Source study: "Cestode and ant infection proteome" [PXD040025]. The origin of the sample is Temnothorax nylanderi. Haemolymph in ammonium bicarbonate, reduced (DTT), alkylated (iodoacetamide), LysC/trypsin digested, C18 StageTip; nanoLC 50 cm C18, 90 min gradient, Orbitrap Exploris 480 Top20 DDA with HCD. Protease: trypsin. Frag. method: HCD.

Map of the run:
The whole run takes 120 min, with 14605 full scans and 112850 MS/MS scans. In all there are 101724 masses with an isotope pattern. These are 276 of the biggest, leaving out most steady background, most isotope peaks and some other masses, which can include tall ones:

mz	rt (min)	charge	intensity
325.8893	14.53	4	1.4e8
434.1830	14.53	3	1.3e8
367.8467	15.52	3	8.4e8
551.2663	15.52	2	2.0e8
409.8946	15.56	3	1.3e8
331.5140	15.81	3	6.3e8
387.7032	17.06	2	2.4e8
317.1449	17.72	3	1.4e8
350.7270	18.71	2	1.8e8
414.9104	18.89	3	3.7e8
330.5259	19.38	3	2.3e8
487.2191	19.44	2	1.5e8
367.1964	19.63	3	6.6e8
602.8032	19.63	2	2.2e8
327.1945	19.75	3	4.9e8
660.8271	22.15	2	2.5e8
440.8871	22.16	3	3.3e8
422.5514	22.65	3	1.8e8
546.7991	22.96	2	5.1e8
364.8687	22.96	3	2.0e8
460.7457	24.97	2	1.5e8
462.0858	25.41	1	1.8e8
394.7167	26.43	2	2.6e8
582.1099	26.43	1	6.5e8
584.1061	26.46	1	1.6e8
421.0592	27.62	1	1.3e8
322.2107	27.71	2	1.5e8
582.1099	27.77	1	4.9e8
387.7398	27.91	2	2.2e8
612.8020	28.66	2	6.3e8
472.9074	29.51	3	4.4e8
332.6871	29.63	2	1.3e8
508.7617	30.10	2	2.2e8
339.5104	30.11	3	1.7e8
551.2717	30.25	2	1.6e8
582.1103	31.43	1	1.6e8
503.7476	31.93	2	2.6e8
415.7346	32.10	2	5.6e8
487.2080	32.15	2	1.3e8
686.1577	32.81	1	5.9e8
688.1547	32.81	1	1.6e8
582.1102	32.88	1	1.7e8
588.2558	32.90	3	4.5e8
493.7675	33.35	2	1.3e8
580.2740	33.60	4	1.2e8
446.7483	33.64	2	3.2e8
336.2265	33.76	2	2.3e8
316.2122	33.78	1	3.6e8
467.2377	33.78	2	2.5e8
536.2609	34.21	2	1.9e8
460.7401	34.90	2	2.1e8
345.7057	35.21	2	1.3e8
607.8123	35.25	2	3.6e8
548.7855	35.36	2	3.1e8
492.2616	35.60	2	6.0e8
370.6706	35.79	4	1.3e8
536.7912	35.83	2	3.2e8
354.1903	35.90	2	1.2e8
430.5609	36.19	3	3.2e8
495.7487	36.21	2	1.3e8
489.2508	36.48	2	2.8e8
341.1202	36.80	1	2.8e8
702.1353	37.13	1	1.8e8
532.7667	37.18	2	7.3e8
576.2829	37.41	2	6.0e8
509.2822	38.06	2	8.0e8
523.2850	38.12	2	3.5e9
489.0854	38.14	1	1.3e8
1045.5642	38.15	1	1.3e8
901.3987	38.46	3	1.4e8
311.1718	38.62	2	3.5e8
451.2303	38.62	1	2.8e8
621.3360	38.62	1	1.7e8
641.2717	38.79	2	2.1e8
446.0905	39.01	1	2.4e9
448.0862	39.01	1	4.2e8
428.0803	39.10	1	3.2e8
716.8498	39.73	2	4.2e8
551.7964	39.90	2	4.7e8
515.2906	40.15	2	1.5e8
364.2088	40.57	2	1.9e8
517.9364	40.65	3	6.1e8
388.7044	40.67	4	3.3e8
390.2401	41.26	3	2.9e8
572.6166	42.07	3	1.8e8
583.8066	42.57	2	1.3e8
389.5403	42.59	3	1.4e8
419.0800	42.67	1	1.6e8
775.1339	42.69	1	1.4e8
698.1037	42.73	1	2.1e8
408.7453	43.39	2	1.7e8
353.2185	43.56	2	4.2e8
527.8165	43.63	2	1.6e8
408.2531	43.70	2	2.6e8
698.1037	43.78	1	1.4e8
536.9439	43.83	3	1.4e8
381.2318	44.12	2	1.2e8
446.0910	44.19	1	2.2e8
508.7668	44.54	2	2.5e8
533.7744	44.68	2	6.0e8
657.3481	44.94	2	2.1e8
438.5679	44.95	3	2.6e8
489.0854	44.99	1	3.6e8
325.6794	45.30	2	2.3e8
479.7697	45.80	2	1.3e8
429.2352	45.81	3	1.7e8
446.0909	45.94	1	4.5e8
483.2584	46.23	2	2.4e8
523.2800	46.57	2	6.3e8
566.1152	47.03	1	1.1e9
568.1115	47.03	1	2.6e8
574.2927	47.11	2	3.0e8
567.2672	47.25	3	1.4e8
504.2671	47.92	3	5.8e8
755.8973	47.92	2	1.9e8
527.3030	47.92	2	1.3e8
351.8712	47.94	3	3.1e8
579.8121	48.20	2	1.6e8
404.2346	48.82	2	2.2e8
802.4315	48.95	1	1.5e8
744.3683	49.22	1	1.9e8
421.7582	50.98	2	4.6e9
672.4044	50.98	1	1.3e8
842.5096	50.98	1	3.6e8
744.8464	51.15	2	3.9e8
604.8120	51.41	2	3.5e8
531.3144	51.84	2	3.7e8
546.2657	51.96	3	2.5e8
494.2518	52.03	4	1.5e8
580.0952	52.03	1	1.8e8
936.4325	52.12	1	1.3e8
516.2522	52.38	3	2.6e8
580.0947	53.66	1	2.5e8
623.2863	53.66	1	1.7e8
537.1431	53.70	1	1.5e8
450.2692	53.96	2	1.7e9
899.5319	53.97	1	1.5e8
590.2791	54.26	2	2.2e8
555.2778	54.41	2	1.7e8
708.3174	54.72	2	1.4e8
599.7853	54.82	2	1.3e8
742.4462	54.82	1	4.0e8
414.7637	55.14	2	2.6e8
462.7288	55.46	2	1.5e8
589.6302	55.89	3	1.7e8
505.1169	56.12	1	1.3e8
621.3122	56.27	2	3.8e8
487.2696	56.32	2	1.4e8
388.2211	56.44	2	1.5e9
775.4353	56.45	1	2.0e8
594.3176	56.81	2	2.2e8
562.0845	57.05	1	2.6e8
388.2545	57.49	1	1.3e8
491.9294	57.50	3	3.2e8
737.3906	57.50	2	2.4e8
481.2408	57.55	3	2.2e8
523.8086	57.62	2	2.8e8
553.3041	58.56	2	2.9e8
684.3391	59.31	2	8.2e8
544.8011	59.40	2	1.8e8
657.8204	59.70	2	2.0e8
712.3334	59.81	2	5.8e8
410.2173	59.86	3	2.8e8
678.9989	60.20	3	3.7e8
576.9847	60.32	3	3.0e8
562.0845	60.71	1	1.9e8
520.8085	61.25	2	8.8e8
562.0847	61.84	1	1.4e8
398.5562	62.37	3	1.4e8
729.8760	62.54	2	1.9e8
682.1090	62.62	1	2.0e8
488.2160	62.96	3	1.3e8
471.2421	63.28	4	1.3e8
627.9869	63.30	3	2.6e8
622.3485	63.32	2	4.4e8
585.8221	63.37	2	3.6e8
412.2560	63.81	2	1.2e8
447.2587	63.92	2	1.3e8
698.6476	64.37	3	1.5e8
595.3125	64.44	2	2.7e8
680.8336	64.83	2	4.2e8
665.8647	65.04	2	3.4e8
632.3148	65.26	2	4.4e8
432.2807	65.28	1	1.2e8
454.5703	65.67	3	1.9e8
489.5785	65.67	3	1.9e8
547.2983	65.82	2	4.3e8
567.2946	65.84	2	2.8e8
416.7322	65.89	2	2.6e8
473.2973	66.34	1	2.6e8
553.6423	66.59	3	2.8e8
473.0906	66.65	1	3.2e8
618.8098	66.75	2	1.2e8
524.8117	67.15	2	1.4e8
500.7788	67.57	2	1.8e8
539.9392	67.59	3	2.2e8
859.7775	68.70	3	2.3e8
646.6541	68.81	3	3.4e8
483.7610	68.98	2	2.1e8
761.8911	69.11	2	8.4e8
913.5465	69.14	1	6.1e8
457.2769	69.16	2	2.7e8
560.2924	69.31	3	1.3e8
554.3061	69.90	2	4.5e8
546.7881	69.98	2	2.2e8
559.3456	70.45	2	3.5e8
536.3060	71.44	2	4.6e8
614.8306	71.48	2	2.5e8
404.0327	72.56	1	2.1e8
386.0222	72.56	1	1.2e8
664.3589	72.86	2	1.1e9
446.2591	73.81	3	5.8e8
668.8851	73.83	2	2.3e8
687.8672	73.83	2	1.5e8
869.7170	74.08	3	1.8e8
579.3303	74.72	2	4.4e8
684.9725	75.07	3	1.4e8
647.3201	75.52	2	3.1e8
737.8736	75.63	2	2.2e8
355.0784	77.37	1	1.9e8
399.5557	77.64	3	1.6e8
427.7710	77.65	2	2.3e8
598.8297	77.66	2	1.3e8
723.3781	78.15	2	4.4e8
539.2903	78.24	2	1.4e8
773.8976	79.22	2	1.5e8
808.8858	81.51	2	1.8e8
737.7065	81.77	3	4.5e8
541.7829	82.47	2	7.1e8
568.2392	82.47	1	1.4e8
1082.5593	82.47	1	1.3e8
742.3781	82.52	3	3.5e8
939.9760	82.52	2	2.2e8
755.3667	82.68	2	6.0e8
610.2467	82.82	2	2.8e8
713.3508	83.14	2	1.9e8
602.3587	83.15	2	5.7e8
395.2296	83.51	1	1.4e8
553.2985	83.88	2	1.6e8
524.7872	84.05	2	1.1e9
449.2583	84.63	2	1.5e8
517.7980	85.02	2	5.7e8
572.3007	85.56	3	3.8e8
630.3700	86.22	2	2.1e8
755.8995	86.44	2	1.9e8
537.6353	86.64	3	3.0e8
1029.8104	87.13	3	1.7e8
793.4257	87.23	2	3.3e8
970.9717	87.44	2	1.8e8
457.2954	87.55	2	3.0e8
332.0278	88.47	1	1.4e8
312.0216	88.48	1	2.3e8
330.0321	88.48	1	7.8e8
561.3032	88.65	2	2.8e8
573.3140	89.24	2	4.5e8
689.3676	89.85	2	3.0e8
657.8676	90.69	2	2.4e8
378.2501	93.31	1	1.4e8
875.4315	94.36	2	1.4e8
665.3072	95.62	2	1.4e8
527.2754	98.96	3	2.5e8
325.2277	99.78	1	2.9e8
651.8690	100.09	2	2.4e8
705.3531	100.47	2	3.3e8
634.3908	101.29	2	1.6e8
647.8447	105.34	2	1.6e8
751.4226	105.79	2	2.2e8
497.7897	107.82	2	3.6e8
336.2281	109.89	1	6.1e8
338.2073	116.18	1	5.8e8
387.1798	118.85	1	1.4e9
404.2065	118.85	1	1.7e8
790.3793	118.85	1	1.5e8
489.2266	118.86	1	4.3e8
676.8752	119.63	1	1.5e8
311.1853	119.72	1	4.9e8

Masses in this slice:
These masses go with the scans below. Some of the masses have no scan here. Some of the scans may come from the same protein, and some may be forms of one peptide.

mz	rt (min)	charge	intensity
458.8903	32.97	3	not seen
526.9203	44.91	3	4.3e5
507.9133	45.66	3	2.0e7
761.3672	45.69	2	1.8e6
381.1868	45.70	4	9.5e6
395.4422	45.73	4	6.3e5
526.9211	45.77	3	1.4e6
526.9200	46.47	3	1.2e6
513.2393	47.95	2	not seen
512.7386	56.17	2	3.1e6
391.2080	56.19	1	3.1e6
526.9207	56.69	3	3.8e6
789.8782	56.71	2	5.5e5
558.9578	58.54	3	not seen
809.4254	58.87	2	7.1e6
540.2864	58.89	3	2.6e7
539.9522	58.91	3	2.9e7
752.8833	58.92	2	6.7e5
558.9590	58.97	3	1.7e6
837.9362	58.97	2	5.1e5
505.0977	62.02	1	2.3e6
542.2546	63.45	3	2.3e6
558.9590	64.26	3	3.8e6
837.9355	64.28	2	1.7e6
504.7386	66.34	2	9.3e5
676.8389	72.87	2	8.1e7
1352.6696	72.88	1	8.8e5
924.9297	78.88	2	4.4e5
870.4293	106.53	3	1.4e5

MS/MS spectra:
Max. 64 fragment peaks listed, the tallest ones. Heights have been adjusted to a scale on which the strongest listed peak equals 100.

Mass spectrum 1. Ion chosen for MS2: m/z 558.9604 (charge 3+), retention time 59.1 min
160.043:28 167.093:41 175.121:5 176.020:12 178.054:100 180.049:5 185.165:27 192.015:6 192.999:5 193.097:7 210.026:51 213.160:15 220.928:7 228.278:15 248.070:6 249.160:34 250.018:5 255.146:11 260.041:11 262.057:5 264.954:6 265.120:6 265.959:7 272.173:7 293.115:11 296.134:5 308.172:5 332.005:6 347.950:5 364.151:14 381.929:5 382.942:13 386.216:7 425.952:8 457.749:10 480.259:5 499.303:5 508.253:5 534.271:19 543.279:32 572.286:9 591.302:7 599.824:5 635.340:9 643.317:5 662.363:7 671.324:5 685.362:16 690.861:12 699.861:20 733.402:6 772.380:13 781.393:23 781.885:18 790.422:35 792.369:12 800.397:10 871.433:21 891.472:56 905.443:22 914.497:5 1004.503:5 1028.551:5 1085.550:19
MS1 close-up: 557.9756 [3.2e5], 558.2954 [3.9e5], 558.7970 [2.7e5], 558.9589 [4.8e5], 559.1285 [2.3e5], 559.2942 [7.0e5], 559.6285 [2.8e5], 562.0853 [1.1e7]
Peptide: IYEAIH[+57.0215]TGAYINPR
Assignment confidence: 0.90
Next best: -
Interpreted peaks:
175.121 → y(1)
249.160 → a(2)
255.146 → y(2)-NH3
272.173 → y(2)
364.151 → int(YEA)
386.216 → y(3)
480.259 → int(AIH[+57.0215]T)
499.303 → y(4)
508.253 → int(EAIH[+57.0215])
534.271 → y(9)-H2O^2
543.279 → y(9)^2
599.824 → y(10)^2
635.340 → y(11)^2
662.363 → y(5)
690.861 → y(12)-H2O^2
699.861 → y(12)^2
733.402 → y(6)
781.393 → y(13)^2
790.422 → y(7)
891.472 → y(8)
1085.550 → y(9)

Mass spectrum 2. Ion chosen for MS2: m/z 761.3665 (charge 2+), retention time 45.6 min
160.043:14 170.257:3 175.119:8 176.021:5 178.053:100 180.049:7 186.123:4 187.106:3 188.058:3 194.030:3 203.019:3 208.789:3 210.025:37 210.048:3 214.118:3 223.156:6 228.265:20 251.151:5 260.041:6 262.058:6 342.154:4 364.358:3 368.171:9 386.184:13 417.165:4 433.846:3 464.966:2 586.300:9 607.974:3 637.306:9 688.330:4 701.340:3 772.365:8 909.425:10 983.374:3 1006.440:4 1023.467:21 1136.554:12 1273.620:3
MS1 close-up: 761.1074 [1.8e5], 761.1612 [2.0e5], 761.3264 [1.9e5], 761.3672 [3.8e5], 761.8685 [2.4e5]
Peptide: FTHLNHADFTYR
Assignment confidence: 0.99
Next best: -
Interpreted peaks:
175.119 → y(1)
368.171 → b(3)-H2O
386.184 → b(3)
586.300 → y(4)
637.306 → y(10)^2
772.365 → y(6)
909.425 → y(7)
1006.440 → y(8)-NH3
1023.467 → y(8)
1136.554 → y(9)
1273.620 → y(10)

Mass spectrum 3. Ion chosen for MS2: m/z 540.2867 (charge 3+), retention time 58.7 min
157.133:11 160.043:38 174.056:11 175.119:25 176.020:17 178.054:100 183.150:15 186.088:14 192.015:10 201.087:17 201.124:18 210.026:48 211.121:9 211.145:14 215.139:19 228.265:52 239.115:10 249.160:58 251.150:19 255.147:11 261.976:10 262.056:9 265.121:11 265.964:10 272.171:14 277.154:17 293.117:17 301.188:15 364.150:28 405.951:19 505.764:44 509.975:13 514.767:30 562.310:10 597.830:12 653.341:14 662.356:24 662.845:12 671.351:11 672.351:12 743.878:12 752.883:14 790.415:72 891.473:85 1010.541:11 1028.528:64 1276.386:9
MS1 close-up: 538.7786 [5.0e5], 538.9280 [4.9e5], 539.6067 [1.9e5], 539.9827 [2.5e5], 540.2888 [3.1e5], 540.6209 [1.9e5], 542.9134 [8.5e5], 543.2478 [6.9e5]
Peptide: IYEAIHTGAYINPR isolated at M+1
Assignment confidence: 0.99
Next best: -
Interpreted peaks:
175.119 → y(1)
201.087 → int(EA)
211.121 → int(HT-CO)
239.115 → int(HT)
249.160 → a(2)
251.150 → int(IH)
255.147 → y(2)-NH3
272.171 → y(2)
277.154 → b(2)
364.150 → int(YEA)
505.764 → y(9)-H2O^2
514.767 → y(9)^2
562.310 → y(10)-H2O^2
597.830 → y(11)-H2O^2
662.356 → y(5)
662.845 → y(12)-NH3^2
671.351 → y(12)^2
743.878 → y(13)-H2O^2
752.883 → y(13)^2
790.415 → y(7)
891.473 → y(8)
1028.528 → y(9)

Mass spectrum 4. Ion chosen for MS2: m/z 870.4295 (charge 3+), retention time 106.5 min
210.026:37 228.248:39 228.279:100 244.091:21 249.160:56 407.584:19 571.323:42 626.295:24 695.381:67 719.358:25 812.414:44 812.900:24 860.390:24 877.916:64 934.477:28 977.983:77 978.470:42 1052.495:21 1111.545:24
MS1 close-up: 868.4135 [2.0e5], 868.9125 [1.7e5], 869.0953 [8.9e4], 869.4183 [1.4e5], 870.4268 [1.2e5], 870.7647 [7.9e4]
Peptide: YLETFSIMGEPATAMRDPIFYR isolated at M+1
Assignment confidence: 0.90
Next best: -
Interpreted peaks:
249.160 → a(2)
695.381 → y(5)
719.358 → y(12)^2
812.414 → y(14)^2
877.916 → y(15)^2
934.477 → y(16)^2
977.983 → y(17)^2

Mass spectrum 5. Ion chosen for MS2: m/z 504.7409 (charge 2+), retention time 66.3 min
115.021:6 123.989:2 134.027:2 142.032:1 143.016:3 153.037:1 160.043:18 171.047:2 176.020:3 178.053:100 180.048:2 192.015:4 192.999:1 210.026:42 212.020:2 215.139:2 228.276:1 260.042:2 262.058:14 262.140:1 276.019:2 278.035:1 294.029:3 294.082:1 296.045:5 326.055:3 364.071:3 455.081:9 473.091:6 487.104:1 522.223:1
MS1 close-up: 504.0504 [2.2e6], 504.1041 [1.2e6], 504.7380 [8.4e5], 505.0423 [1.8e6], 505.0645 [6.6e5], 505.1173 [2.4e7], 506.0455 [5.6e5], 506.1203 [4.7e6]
Peptide: ELMIEMDK
Assignment confidence: 0.90
Next best: -
Interpreted peaks:
215.139 → a(2)
262.140 → y(2)
522.223 → y(4)

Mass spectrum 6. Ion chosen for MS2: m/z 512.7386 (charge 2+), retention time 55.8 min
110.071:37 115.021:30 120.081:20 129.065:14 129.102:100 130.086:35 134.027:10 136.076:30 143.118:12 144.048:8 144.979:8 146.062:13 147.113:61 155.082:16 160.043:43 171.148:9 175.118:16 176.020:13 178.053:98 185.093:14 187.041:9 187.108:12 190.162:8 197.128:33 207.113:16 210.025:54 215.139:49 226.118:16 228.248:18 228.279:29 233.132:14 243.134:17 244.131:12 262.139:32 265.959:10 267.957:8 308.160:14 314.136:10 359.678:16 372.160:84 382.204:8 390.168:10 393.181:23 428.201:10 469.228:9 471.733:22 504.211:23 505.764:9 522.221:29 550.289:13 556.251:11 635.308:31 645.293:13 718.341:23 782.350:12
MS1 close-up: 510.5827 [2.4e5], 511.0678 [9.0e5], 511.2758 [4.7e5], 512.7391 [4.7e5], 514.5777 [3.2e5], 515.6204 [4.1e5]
Peptide: ELM[+15.9949]IEMDK
Assignment confidence: 0.99
Next best: -
Interpreted peaks:
129.102 → y(1)-H2O
130.086 → y(1)-NH3
147.113 → y(1)
215.139 → a(2)
243.134 → b(2)
244.131 → y(2)-H2O
262.139 → y(2)
372.160 → b(3)-H2O
390.168 → b(3)
393.181 → y(3)
504.211 → y(4)-H2O
522.221 → y(4)
635.308 → y(5)
718.341 → y(6)-CH4SO
782.350 → y(6)

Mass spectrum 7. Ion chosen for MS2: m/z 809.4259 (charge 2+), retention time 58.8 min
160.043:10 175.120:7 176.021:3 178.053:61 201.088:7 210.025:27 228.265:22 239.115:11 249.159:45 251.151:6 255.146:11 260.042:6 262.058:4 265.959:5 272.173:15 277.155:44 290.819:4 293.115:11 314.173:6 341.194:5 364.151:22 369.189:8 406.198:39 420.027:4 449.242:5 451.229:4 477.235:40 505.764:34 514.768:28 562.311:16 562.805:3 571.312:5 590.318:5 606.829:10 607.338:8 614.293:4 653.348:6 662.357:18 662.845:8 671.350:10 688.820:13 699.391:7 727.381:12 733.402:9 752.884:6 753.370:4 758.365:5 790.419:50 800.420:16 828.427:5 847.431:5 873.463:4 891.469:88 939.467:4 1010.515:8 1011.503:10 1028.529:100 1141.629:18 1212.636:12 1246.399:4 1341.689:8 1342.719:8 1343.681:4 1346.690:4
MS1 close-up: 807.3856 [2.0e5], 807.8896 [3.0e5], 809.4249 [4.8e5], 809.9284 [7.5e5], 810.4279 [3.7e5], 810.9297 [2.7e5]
Against scan 1, this peptide measures about 57.02 Da lighter. Shared peaks include scan 1's y(1), y(2), y(5), y(6), y(7) and y(8). Moved by the same mass, divided by the ion's charge: that scan's y(9) to 1028.529, y(9)^2 to 514.768, y(10)^2 to 571.312, y(11)^2 to 606.829, y(12)^2 to 671.350.
Peptide: IYEAIHTGAYINPR
Assignment confidence: 0.99
Next best: -
Interpreted peaks:
175.120 → y(1)
201.088 → int(EA)
239.115 → int(HT)
249.159 → a(2)
251.151 → int(IH)
255.146 → y(2)-NH3
272.173 → y(2)
277.155 → b(2)
293.115 → int(YE)
314.173 → int(EAI)
364.151 → int(YEA)
369.189 → y(3)-NH3
406.198 → b(3)
449.242 → a(4)
451.229 → int(EAIH)
477.235 → b(4)
505.764 → y(9)-H2O^2
514.768 → y(9)^2
562.311 → y(10)-H2O^2
562.805 → y(10)-NH3^2
571.312 → y(10)^2
590.318 → b(5)
606.829 → y(11)^2
662.357 → y(5)
662.845 → y(12)-NH3^2
671.350 → y(12)^2
727.381 → b(6)
733.402 → y(6)
752.884 → y(13)^2
790.419 → y(7)
800.420 → precursor-H2O^2
828.427 → b(7)
873.463 → y(8)-H2O
891.469 → y(8)
1010.515 → y(9)-H2O
1011.503 → y(9)-NH3
1028.529 → y(9)
1212.636 → y(11)
1341.689 → y(12)
1346.690 → b(12)

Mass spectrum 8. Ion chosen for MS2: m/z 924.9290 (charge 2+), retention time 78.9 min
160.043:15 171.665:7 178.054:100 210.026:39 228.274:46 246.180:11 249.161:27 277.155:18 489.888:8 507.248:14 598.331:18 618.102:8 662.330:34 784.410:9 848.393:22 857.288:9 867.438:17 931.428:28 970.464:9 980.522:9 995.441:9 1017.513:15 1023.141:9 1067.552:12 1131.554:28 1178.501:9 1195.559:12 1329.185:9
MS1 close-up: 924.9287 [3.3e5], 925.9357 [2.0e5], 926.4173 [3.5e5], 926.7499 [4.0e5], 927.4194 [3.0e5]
Peptide: YLETFSIM[+15.9949]GEPATAM[+15.9949]R
Assignment confidence: 0.90
Next best: -
Interpreted peaks:
249.161 → a(2)
277.155 → b(2)
507.248 → b(4)
598.331 → y(6)-CH4SO
662.330 → y(6)
848.393 → y(8)
931.428 → y(9)-CH4SO
995.441 → y(9)
1131.554 → y(11)-CH4SO
1195.559 → y(11)

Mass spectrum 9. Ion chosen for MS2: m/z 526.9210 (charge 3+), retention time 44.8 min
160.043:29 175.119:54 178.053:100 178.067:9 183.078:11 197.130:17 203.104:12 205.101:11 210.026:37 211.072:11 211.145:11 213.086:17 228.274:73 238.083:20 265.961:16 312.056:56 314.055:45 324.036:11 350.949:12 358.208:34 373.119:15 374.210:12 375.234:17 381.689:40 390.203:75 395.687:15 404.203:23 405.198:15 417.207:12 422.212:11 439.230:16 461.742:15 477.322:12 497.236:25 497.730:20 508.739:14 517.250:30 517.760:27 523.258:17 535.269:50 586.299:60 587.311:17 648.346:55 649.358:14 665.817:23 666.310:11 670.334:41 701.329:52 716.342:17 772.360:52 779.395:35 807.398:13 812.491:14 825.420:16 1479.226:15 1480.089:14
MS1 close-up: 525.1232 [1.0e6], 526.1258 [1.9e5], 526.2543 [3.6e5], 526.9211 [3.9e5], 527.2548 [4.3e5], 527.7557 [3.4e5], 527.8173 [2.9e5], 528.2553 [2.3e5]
Relative to scan 2, this peptide measures about 57.02 Da heavier. Shared peaks include that scan's y(1), y(4) and y(6). Shifted by that mass, divided by the ion's charge: scan 2's y(10)^2 to 665.817.
Peptide: FTH[+57.0215]LNHADFTYR
Assignment confidence: 0.65
Next best: FTHLNH[+57.0215]ADFTYR [0.05]
The peaks do not settle the modification site.
Interpreted peaks for the first candidate:
175.119 → y(1)
395.687 → b(6)-NH3^2
404.203 → b(6)^2
422.212 → int(H[+57.0215]LN)
439.230 → y(3)
497.236 → b(8)^2
586.299 → y(4)
665.817 → y(10)^2
670.334 → b(5)
701.329 → y(5)
716.342 → y(11)^2
772.360 → y(6)
779.395 → a(6)
807.398 → b(6)

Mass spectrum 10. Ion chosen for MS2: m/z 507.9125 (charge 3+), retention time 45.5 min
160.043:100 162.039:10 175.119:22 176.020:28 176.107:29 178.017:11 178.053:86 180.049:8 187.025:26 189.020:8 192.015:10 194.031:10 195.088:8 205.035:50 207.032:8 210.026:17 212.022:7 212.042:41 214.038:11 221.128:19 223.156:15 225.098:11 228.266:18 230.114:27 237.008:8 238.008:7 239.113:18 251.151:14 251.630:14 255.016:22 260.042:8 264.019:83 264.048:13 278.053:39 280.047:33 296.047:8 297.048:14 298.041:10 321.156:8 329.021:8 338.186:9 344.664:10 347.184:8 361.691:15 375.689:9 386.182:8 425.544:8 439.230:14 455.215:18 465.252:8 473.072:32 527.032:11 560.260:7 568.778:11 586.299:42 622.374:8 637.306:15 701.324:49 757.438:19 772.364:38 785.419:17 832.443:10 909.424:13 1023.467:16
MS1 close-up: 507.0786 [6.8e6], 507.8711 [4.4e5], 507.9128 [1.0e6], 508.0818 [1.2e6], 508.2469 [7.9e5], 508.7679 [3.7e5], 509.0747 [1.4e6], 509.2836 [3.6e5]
Same neutral mass as scan 2, at another charge and at about the same time. The peaks in common include scan 2's b(3), y(1), y(4), y(6), y(7), y(8) and y(10)^2.
Peptide: FTHLNHADFTYR
Assignment confidence: 0.99
Next best: -
Interpreted peaks:
175.119 → y(1)
221.128 → a(2)
321.156 → y(2)-NH3
338.186 → y(2)
375.689 → b(6)^2
386.182 → b(3)
439.230 → y(3)
455.215 → y(7)^2
560.260 → y(9)-NH3^2
568.778 → y(9)^2
586.299 → y(4)
637.306 → y(10)^2
701.324 → y(5)
772.364 → y(6)
909.424 → y(7)
1023.467 → y(8)

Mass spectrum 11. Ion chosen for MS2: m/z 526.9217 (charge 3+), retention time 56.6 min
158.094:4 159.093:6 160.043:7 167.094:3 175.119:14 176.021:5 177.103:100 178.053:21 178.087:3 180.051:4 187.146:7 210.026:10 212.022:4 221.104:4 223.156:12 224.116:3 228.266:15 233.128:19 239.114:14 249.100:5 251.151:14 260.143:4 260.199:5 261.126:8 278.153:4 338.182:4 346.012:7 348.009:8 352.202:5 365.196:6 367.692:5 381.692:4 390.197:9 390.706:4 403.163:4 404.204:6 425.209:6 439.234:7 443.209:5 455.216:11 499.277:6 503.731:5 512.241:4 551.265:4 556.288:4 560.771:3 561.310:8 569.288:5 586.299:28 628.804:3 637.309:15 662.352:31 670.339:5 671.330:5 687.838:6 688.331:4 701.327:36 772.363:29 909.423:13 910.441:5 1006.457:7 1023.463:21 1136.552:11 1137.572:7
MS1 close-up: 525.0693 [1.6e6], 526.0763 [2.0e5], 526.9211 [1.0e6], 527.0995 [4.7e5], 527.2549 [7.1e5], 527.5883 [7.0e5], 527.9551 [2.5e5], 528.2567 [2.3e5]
Compared with scan 2, the neutral mass is about 57.02 Da heavier. The peaks in common include that scan's y(1), y(4), y(6), y(7), y(8), y(9) and y(10)^2. Shifted by that mass: scan 2's b(3) to 443.209.
Peptide: [+57.0215]-FTHLNHADFTYR
Assignment confidence: 0.85
Next best: -
Interpreted peaks:
158.094 → y(1)-NH3
175.119 → y(1)
177.103 → a(1)
221.104 → int(TH-H2O)
223.156 → int(HL-CO)
239.114 → int(TH)
251.151 → int(HL)
278.153 → a(2)
338.182 → y(2)
365.196 → int(HLN)
404.204 → b(6)^2
425.209 → y(10)^3
439.234 → y(3)
443.209 → b(3)
455.216 → y(7)^2
503.731 → y(8)-NH3^2
512.241 → y(8)^2
556.288 → b(4)
586.299 → y(4)
628.804 → y(10)-NH3^2
637.309 → y(10)^2
670.339 → b(5)
687.838 → y(11)^2
701.327 → y(5)
772.363 → y(6)
909.423 → y(7)
1023.463 → y(8)
1136.552 → y(9)

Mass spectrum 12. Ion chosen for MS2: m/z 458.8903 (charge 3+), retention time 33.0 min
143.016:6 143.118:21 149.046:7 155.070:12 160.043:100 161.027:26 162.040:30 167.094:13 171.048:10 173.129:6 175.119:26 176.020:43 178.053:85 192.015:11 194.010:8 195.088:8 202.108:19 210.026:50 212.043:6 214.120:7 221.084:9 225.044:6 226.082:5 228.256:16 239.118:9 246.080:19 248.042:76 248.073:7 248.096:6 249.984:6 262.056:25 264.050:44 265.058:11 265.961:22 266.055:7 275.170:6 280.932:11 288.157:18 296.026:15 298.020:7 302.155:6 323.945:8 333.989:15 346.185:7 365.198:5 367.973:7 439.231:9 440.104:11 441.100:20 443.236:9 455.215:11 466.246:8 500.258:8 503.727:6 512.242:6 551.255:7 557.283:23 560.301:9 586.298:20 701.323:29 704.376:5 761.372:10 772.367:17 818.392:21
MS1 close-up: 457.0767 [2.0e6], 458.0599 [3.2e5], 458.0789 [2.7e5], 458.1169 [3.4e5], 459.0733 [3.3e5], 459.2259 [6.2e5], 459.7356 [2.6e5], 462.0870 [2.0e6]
Compared with scan 10, this peptide measures about 147.07 Da lighter. Shared peaks include that scan's y(1), y(3), y(4), y(5), y(6) and y(7)^2. Moved by the same mass, divided by the ion's charge: that scan's b(3) to 239.118 (b(2) here), b(6)^2 to 302.155 (b(5)^2 here).
Peptide: THLNHADFTYR
Assignment confidence: 0.90
Next best: -
Interpreted peaks:
175.119 → y(1)
239.118 → b(2)
302.155 → b(5)^2
439.231 → y(3)
455.215 → y(7)^2
466.246 → b(4)
503.727 → y(8)-NH3^2
512.242 → y(8)^2
586.298 → y(4)
701.323 → y(5)
772.367 → y(6)

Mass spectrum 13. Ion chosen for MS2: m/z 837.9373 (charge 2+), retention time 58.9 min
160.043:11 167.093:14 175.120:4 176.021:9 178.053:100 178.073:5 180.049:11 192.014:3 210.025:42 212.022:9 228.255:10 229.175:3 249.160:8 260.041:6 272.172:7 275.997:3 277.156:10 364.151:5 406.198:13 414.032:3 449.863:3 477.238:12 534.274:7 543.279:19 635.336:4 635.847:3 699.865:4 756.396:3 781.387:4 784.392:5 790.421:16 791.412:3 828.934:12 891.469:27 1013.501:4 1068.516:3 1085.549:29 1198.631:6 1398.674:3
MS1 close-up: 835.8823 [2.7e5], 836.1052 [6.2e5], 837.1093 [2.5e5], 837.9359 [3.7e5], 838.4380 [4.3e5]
Same neutral mass as scan 1, at another charge and at about the same time. Recurring here: that scan's y(2), y(7), y(8), y(9), y(9)^2, y(11)^2, y(12)^2 and y(13)^2.
Peptide: IYEAIH[+57.0215]TGAYINPR
Assignment confidence: 0.90
Next best: -
Interpreted peaks:
175.120 → y(1)
249.160 → a(2)
272.172 → y(2)
277.156 → b(2)
364.151 → int(YEA)
406.198 → b(3)
477.238 → b(4)
534.274 → y(9)-H2O^2
543.279 → y(9)^2
635.336 → y(11)^2
699.865 → y(12)^2
781.387 → y(13)^2
784.392 → b(6)
790.421 → y(7)
828.934 → precursor-H2O^2
891.469 → y(8)
1013.501 → b(9)
1068.516 → y(9)-NH3
1085.549 → y(9)
1198.631 → y(10)

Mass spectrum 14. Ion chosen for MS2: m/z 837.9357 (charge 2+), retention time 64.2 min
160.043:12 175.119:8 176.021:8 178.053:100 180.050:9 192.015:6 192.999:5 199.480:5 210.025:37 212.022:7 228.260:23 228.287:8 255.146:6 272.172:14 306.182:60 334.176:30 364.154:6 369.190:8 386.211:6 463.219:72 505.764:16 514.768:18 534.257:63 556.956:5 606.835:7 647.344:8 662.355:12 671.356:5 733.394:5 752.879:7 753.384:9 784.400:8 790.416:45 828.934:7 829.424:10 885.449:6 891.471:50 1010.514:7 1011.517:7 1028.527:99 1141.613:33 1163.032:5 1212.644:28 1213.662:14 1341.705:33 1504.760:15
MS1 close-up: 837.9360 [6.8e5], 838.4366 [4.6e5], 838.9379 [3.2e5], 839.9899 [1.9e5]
The same neutral mass as scan 1, in a different charge state, but 5 min later. A modification may sit on another residue here, which would move the fragments between the two sites. Shared peaks include that scan's y(1), y(2), y(3), y(5), y(6), y(7) and y(8).
Peptide: [+57.0215]-IYEAIHTGAYINPR
Assignment confidence: 0.90
Next best: -
Interpreted peaks:
175.119 → y(1)
255.146 → y(2)-NH3
272.172 → y(2)
306.182 → a(2)
334.176 → b(2)
364.154 → int(YEA)
369.190 → y(3)-NH3
386.211 → y(3)
463.219 → b(3)
505.764 → y(9)-H2O^2
514.768 → y(9)^2
534.257 → b(4)
606.835 → y(11)^2
647.344 → b(5)
662.355 → y(5)
671.356 → y(12)^2
733.394 → y(6)
752.879 → y(13)^2
753.384 → y(13)^2 iso1
784.400 → b(6)
790.416 → y(7)
828.934 → precursor-H2O^2
829.424 → precursor-NH3^2
885.449 → b(7)
891.471 → y(8)
1010.514 → y(9)-H2O
1011.517 → y(9)-H2O iso1
1028.527 → y(9)
1141.613 → y(10)
1212.644 → y(11)
1341.705 → y(12)
1504.760 → y(13)

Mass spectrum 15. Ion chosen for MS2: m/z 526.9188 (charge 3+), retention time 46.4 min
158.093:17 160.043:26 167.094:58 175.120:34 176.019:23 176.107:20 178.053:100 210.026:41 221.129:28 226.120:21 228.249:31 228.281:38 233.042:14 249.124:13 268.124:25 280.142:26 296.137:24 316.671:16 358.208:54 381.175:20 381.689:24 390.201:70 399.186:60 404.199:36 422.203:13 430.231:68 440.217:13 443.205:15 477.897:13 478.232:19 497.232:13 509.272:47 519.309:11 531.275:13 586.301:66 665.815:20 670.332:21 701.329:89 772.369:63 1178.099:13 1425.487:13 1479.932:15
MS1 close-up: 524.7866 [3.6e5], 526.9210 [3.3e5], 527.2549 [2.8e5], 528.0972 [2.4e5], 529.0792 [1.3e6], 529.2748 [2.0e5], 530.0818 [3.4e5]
Same precursor as scan 11, but 10 min earlier. A modification may sit on another residue here, which would move the fragments between the two sites. Shared peaks include that scan's b(3), b(5), b(6)^2, y(1), y(4), y(5) and y(6).
Peptide: FTH[+57.0215]LNHADFTYR
Assignment confidence: 0.85
Next best: -
Interpreted peaks:
158.093 → y(1)-NH3
175.120 → y(1)
221.129 → a(2)
249.124 → b(2)
404.199 → b(6)^2
422.203 → y(3)-NH3
443.205 → b(3)
477.897 → y(11)^3
478.232 → y(11)^3 iso1
497.232 → b(8)^2
586.301 → y(4)
665.815 → y(10)^2
670.332 → b(5)
701.329 → y(5)
772.369 → y(6)

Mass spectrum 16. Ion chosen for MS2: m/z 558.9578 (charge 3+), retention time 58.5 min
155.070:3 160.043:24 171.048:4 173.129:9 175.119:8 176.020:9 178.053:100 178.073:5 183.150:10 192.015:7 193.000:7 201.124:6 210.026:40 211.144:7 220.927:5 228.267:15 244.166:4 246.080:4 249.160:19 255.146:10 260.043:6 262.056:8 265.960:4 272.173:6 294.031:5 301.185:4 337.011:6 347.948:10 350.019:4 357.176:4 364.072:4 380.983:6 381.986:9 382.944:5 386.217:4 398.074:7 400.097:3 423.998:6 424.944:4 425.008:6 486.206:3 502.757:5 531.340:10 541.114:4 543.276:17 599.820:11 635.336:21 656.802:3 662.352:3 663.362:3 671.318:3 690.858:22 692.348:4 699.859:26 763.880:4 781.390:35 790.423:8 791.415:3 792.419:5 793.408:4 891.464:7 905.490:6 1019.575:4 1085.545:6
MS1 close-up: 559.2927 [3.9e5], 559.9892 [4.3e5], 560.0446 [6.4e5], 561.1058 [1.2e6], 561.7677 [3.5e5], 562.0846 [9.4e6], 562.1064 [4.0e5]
Same neutral mass as scan 14, in a different charge state, but 6 min earlier. A modification may sit on another residue here, which would move the fragments between the two sites. Recurring here: that scan's y(1), y(2), y(3), y(5), y(7) and y(8).
Peptide: IYEAIH[+57.0215]TGAYINPR
Assignment confidence: 0.90
Next best: -
Interpreted peaks:
175.119 → y(1)
249.160 → a(2)
255.146 → y(2)-NH3
272.173 → y(2)
386.217 → y(3)
543.276 → y(9)^2
599.820 → y(10)^2
635.336 → y(11)^2
662.352 → y(5)
690.858 → y(12)-H2O^2
699.859 → y(12)^2
781.390 → y(13)^2
790.423 → y(7)
891.464 → y(8)
1085.545 → y(9)

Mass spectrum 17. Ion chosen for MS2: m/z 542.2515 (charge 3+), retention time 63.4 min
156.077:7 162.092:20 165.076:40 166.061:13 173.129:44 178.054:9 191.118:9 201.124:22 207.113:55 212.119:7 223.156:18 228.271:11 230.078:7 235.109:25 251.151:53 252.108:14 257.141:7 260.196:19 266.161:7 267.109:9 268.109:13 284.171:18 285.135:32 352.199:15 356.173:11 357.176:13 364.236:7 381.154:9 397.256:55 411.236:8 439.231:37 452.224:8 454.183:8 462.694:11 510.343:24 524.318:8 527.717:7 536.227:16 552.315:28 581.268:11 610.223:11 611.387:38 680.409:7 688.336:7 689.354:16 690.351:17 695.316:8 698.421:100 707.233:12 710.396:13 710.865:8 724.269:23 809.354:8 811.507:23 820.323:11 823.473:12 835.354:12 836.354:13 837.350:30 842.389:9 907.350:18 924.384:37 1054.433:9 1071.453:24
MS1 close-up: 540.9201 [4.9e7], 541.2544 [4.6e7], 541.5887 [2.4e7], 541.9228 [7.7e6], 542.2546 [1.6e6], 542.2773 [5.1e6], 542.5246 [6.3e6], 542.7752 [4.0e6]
Peptide: not identified

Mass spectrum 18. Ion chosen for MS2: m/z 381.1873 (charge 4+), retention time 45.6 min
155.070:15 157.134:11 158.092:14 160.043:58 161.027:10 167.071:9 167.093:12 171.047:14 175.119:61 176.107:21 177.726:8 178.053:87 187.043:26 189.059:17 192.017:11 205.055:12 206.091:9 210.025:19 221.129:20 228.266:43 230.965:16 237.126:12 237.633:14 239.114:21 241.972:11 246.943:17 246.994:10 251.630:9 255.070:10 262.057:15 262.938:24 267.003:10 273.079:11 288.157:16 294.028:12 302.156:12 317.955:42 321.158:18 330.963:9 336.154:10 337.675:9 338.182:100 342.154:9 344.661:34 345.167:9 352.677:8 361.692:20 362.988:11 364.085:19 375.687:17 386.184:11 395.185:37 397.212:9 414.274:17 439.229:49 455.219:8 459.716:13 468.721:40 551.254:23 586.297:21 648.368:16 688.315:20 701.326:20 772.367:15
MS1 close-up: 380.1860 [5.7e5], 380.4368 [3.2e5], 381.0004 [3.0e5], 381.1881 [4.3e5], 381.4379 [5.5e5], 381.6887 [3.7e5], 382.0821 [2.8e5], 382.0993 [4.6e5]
The same neutral mass as scan 2, at another charge and at about the same time. Recurring here: that scan's b(3), y(1), y(4) and y(6).
Peptide: FTHLNHADFTYR
Assignment confidence: 0.99
Next best: -
Interpreted peaks:
158.092 → y(1)-NH3
175.119 → y(1)
221.129 → a(2)
321.158 → y(2)-NH3
338.182 → y(2)
342.154 → y(5)-H2O^2
375.687 → b(6)^2
386.184 → b(3)
439.229 → y(3)
455.219 → y(7)^2
459.716 → b(8)-H2O^2
468.721 → b(8)^2
586.297 → y(4)
701.326 → y(5)
772.367 → y(6)

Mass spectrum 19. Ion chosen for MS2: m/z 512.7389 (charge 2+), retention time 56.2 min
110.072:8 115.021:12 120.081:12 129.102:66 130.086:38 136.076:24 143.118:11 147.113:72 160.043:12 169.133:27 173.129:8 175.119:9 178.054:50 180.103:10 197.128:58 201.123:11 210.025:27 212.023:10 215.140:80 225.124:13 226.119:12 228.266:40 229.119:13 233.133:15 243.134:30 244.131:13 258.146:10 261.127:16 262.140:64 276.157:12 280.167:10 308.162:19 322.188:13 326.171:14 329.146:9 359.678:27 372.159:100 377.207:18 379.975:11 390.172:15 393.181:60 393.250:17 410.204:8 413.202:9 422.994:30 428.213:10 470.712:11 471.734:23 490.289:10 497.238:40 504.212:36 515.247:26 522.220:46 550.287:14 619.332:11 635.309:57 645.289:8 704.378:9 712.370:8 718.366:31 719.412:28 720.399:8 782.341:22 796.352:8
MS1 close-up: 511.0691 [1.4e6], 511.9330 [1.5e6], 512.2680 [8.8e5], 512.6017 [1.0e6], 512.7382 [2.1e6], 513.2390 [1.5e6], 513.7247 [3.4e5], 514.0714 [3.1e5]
Same precursor as scan 6 and at about the same time. Recurring here: scan 6's b(2), b(3), y(1), y(2), y(3), y(4), y(5) and y(6).
Peptide: ELM[+15.9949]IEMDK
Assignment confidence: 0.99
Next best: -
Interpreted peaks:
129.102 → y(1)-H2O
130.086 → y(1)-NH3
147.113 → y(1)
215.140 → a(2)
225.124 → b(2)-H2O
233.133 → int(LM[+15.9949]-CO)
243.134 → b(2)
244.131 → y(2)-H2O
261.127 → int(LM[+15.9949])
262.140 → y(2)
326.171 → b(3)-CH4SO
372.159 → b(3)-H2O
390.172 → b(3)
393.181 → y(3)
504.212 → y(4)-H2O
522.220 → y(4)
635.309 → y(5)
782.341 → y(6)

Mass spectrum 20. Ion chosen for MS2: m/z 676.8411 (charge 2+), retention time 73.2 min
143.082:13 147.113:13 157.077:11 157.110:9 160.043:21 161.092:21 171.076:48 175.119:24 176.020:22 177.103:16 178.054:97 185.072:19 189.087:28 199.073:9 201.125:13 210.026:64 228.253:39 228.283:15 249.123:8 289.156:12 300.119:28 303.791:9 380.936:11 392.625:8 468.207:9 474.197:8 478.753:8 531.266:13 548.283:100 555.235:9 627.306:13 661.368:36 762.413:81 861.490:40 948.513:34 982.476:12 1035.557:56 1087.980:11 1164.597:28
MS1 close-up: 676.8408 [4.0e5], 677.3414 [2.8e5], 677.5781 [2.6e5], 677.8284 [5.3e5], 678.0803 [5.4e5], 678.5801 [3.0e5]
Peptide: STESSVTIPFER
Assignment confidence: 0.99
Next best: -
Interpreted peaks:
157.110 → y(1)-H2O
161.092 → a(2)
171.076 → b(2)-H2O
175.119 → y(1)
189.087 → b(2)
201.125 → int(VT)
300.119 → b(3)-H2O
531.266 → y(4)-NH3
548.283 → y(4)
661.368 → y(5)
762.413 → y(6)
861.490 → y(7)
948.513 → y(8)
1035.557 → y(9)
1164.597 → y(10)

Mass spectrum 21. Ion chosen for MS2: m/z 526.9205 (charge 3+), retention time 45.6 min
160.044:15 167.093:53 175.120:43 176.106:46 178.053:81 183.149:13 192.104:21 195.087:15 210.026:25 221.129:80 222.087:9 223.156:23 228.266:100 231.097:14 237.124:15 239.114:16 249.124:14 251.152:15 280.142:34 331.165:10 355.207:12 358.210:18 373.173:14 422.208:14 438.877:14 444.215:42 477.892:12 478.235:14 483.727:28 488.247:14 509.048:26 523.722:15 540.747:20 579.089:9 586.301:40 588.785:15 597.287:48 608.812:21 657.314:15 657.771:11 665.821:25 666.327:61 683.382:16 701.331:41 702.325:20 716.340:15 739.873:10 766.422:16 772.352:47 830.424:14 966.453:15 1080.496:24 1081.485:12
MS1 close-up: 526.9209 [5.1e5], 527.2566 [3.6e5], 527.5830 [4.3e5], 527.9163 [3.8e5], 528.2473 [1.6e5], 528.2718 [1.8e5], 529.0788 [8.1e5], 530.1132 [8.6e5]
Same precursor as scan 11, but 11 min earlier. A modification may sit on another residue here, which would move the fragments between the two sites. The peaks in common include scan 11's y(1), y(4), y(5) and y(6).
Peptide: FTHLNH[+57.0215]ADFTYR
Assignment confidence: 0.90
Next best: -
Interpreted peaks:
175.120 → y(1)
221.129 → a(2)
249.124 → b(2)
422.208 → y(3)-NH3
444.215 → y(10)^3
483.727 → y(7)^2
540.747 → y(8)^2
586.301 → y(4)
588.785 → y(9)-NH3^2
597.287 → y(9)^2
657.314 → y(10)-NH3^2
665.821 → y(10)^2
701.331 → y(5)
716.340 → y(11)^2
772.352 → y(6)
966.453 → y(7)
1080.496 → y(8)

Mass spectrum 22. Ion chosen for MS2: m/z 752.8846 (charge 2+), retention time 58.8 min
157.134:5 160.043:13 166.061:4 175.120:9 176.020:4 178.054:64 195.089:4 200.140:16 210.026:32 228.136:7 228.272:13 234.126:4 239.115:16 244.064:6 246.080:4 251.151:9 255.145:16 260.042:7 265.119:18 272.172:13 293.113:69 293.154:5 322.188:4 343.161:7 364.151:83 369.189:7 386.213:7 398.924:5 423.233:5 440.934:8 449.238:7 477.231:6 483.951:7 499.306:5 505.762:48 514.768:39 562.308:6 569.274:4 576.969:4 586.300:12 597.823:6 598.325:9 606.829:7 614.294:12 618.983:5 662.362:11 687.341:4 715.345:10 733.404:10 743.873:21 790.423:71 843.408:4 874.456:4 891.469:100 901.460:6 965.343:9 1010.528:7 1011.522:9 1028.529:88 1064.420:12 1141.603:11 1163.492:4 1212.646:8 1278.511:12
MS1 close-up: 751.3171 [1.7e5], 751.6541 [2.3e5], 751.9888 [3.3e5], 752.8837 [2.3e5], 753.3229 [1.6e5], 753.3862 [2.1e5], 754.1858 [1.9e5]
Compared with scan 7, the neutral mass is about 113.08 Da lighter. Recurring here: that scan's y(5), y(6), y(7), y(8), y(9), y(9)^2, y(11) and y(11)^2. Moved by the same mass: scan 7's b(3) to 293.113 (b(2) here), b(4) to 364.151 (b(3) here), b(5) to 477.231 (b(4) here), b(6) to 614.294 (b(5) here), b(7) to 715.345 (b(6) here).
Peptide: YEAIHTGAYINPR
Assignment confidence: 0.99
Next best: -
Interpreted peaks:
175.120 → y(1)
200.140 → int(IN-CO)
228.136 → int(IN)
239.115 → int(HT)
251.151 → int(IH)
255.145 → y(2)-NH3
265.119 → a(2)
272.172 → y(2)
293.113 → b(2)
322.188 → int(AIH)
364.151 → b(3)
369.189 → y(3)-NH3
386.213 → y(3)
423.233 → int(AIHT)
449.238 → a(4)
477.231 → b(4)
499.306 → y(4)
505.762 → y(9)-H2O^2
514.768 → y(9)^2
562.308 → y(10)-H2O^2
586.300 → a(5)
597.823 → y(11)-H2O^2
598.325 → y(11)-NH3^2
606.829 → y(11)^2
614.294 → b(5)
662.362 → y(5)
715.345 → b(6)
733.404 → y(6)
743.873 → precursor-H2O^2
790.423 → y(7)
843.408 → b(8)
874.456 → y(8)-NH3
891.469 → y(8)
1010.528 → y(9)-H2O
1028.529 → y(9)
1141.603 → y(10)
1212.646 → y(11)

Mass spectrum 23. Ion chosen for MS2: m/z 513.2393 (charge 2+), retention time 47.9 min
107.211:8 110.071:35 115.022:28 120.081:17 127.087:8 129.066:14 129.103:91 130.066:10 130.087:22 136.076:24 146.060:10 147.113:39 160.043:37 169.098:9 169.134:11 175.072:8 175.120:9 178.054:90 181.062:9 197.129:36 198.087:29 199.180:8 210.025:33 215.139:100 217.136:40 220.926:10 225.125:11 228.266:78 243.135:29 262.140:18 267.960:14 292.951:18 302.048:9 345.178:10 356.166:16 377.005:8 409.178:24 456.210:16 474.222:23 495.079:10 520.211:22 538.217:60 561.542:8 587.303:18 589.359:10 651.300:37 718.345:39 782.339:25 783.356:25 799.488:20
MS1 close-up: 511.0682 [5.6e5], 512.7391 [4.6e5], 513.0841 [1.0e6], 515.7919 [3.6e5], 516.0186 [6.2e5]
Peptide: ELMIEM[+15.9949]DK isolated at M+1
Assignment confidence: 0.99
Next best: -
Interpreted peaks:
129.103 → y(1)-H2O
130.087 → y(1)-NH3
147.113 → y(1)
215.139 → a(2)
225.125 → b(2)-H2O
243.135 → b(2)
262.140 → y(2)
345.178 → y(3)-CH4SO
356.166 → b(3)-H2O
409.178 → y(3)
474.222 → y(4)-CH4SO
520.211 → y(4)-H2O
538.217 → y(4)
587.303 → y(5)-CH4SO
651.300 → y(5)
718.345 → y(6)-CH4SO
782.339 → y(6)

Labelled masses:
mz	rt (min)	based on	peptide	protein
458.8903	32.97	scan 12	THLNHADFTYR	Phenoloxidase subunit A3 (A0A4S2KZU4)
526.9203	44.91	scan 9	FTH[+57.0215]LNHADFTYR (uncertain)	Phenoloxidase subunit A3 (A0A4S2KZU4), if the peptide is right
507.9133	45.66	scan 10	FTHLNHADFTYR	Phenoloxidase subunit A3 (A0A4S2KZU4)
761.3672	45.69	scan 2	FTHLNHADFTYR	Phenoloxidase subunit A3 (A0A4S2KZU4)
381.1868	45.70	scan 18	FTHLNHADFTYR	Phenoloxidase subunit A3 (A0A4S2KZU4)
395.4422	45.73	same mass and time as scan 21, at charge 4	FTHLNH[+57.0215]ADFTYR	Phenoloxidase subunit A3 (A0A4S2KZU4)
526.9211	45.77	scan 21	FTHLNH[+57.0215]ADFTYR	Phenoloxidase subunit A3 (A0A4S2KZU4)
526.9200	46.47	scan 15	FTH[+57.0215]LNHADFTYR	Phenoloxidase subunit A3 (A0A4S2KZU4)
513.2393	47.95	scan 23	ELMIEM[+15.9949]DK isolated at M+1	Phenoloxidase subunit A3 (A0A4S2KZU4)
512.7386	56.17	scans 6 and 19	ELM[+15.9949]IEMDK	Phenoloxidase subunit A3 (A0A4S2KZU4)
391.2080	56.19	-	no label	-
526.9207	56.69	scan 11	[+57.0215]-FTHLNHADFTYR	Phenoloxidase subunit A3 (A0A4S2KZU4)
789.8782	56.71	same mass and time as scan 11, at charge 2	[+57.0215]-FTHLNHADFTYR	Phenoloxidase subunit A3 (A0A4S2KZU4)
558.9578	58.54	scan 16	IYEAIH[+57.0215]TGAYINPR	Phenoloxidase subunit A3 (A0A4S2KZU4)
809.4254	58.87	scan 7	IYEAIHTGAYINPR	Phenoloxidase subunit A3 (A0A4S2KZU4)
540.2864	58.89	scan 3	IYEAIHTGAYINPR isolated at M+1	Phenoloxidase subunit A3 (A0A4S2KZU4)
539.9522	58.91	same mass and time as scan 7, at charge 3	IYEAIHTGAYINPR	Phenoloxidase subunit A3 (A0A4S2KZU4)
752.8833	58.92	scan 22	YEAIHTGAYINPR	Phenoloxidase subunit A3 (A0A4S2KZU4)
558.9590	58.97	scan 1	IYEAIH[+57.0215]TGAYINPR	Phenoloxidase subunit A3 (A0A4S2KZU4)
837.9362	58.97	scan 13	IYEAIH[+57.0215]TGAYINPR	Phenoloxidase subunit A3 (A0A4S2KZU4)
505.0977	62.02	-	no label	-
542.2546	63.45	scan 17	no label	-
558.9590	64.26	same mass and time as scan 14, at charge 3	[+57.0215]-IYEAIHTGAYINPR	Phenoloxidase subunit A3 (A0A4S2KZU4)
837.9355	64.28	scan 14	[+57.0215]-IYEAIHTGAYINPR	Phenoloxidase subunit A3 (A0A4S2KZU4)
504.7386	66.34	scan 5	ELMIEMDK	Phenoloxidase subunit A3 (A0A4S2KZU4)
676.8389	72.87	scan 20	STESSVTIPFER	Phenoloxidase subunit A3 (A0A4S2KZU4)
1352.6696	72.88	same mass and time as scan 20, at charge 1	STESSVTIPFER	Phenoloxidase subunit A3 (A0A4S2KZU4)
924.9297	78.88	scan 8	YLETFSIM[+15.9949]GEPATAM[+15.9949]R	Phenoloxidase subunit A3 (A0A4S2KZU4)
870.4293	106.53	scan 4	YLETFSIMGEPATAMRDPIFYR isolated at M+1	Phenoloxidase subunit A3 (A0A4S2KZU4)

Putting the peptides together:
- Scans 1, 2, 3, 4, 5, 6, 7, 8, 10, 11, 12, 13, 14, 15, 16, 18, 19, 20, 21, 22 and 23: 8 peptides of Phenoloxidase subunit A3 (DBV15_08372, A0A4S2KZU4, Temnothorax longispinosus). These scans cover residues 664-677, 729-750, 823-834, 871-878 and 894-905 of its 1041 residues. Scan 9 may belong here too.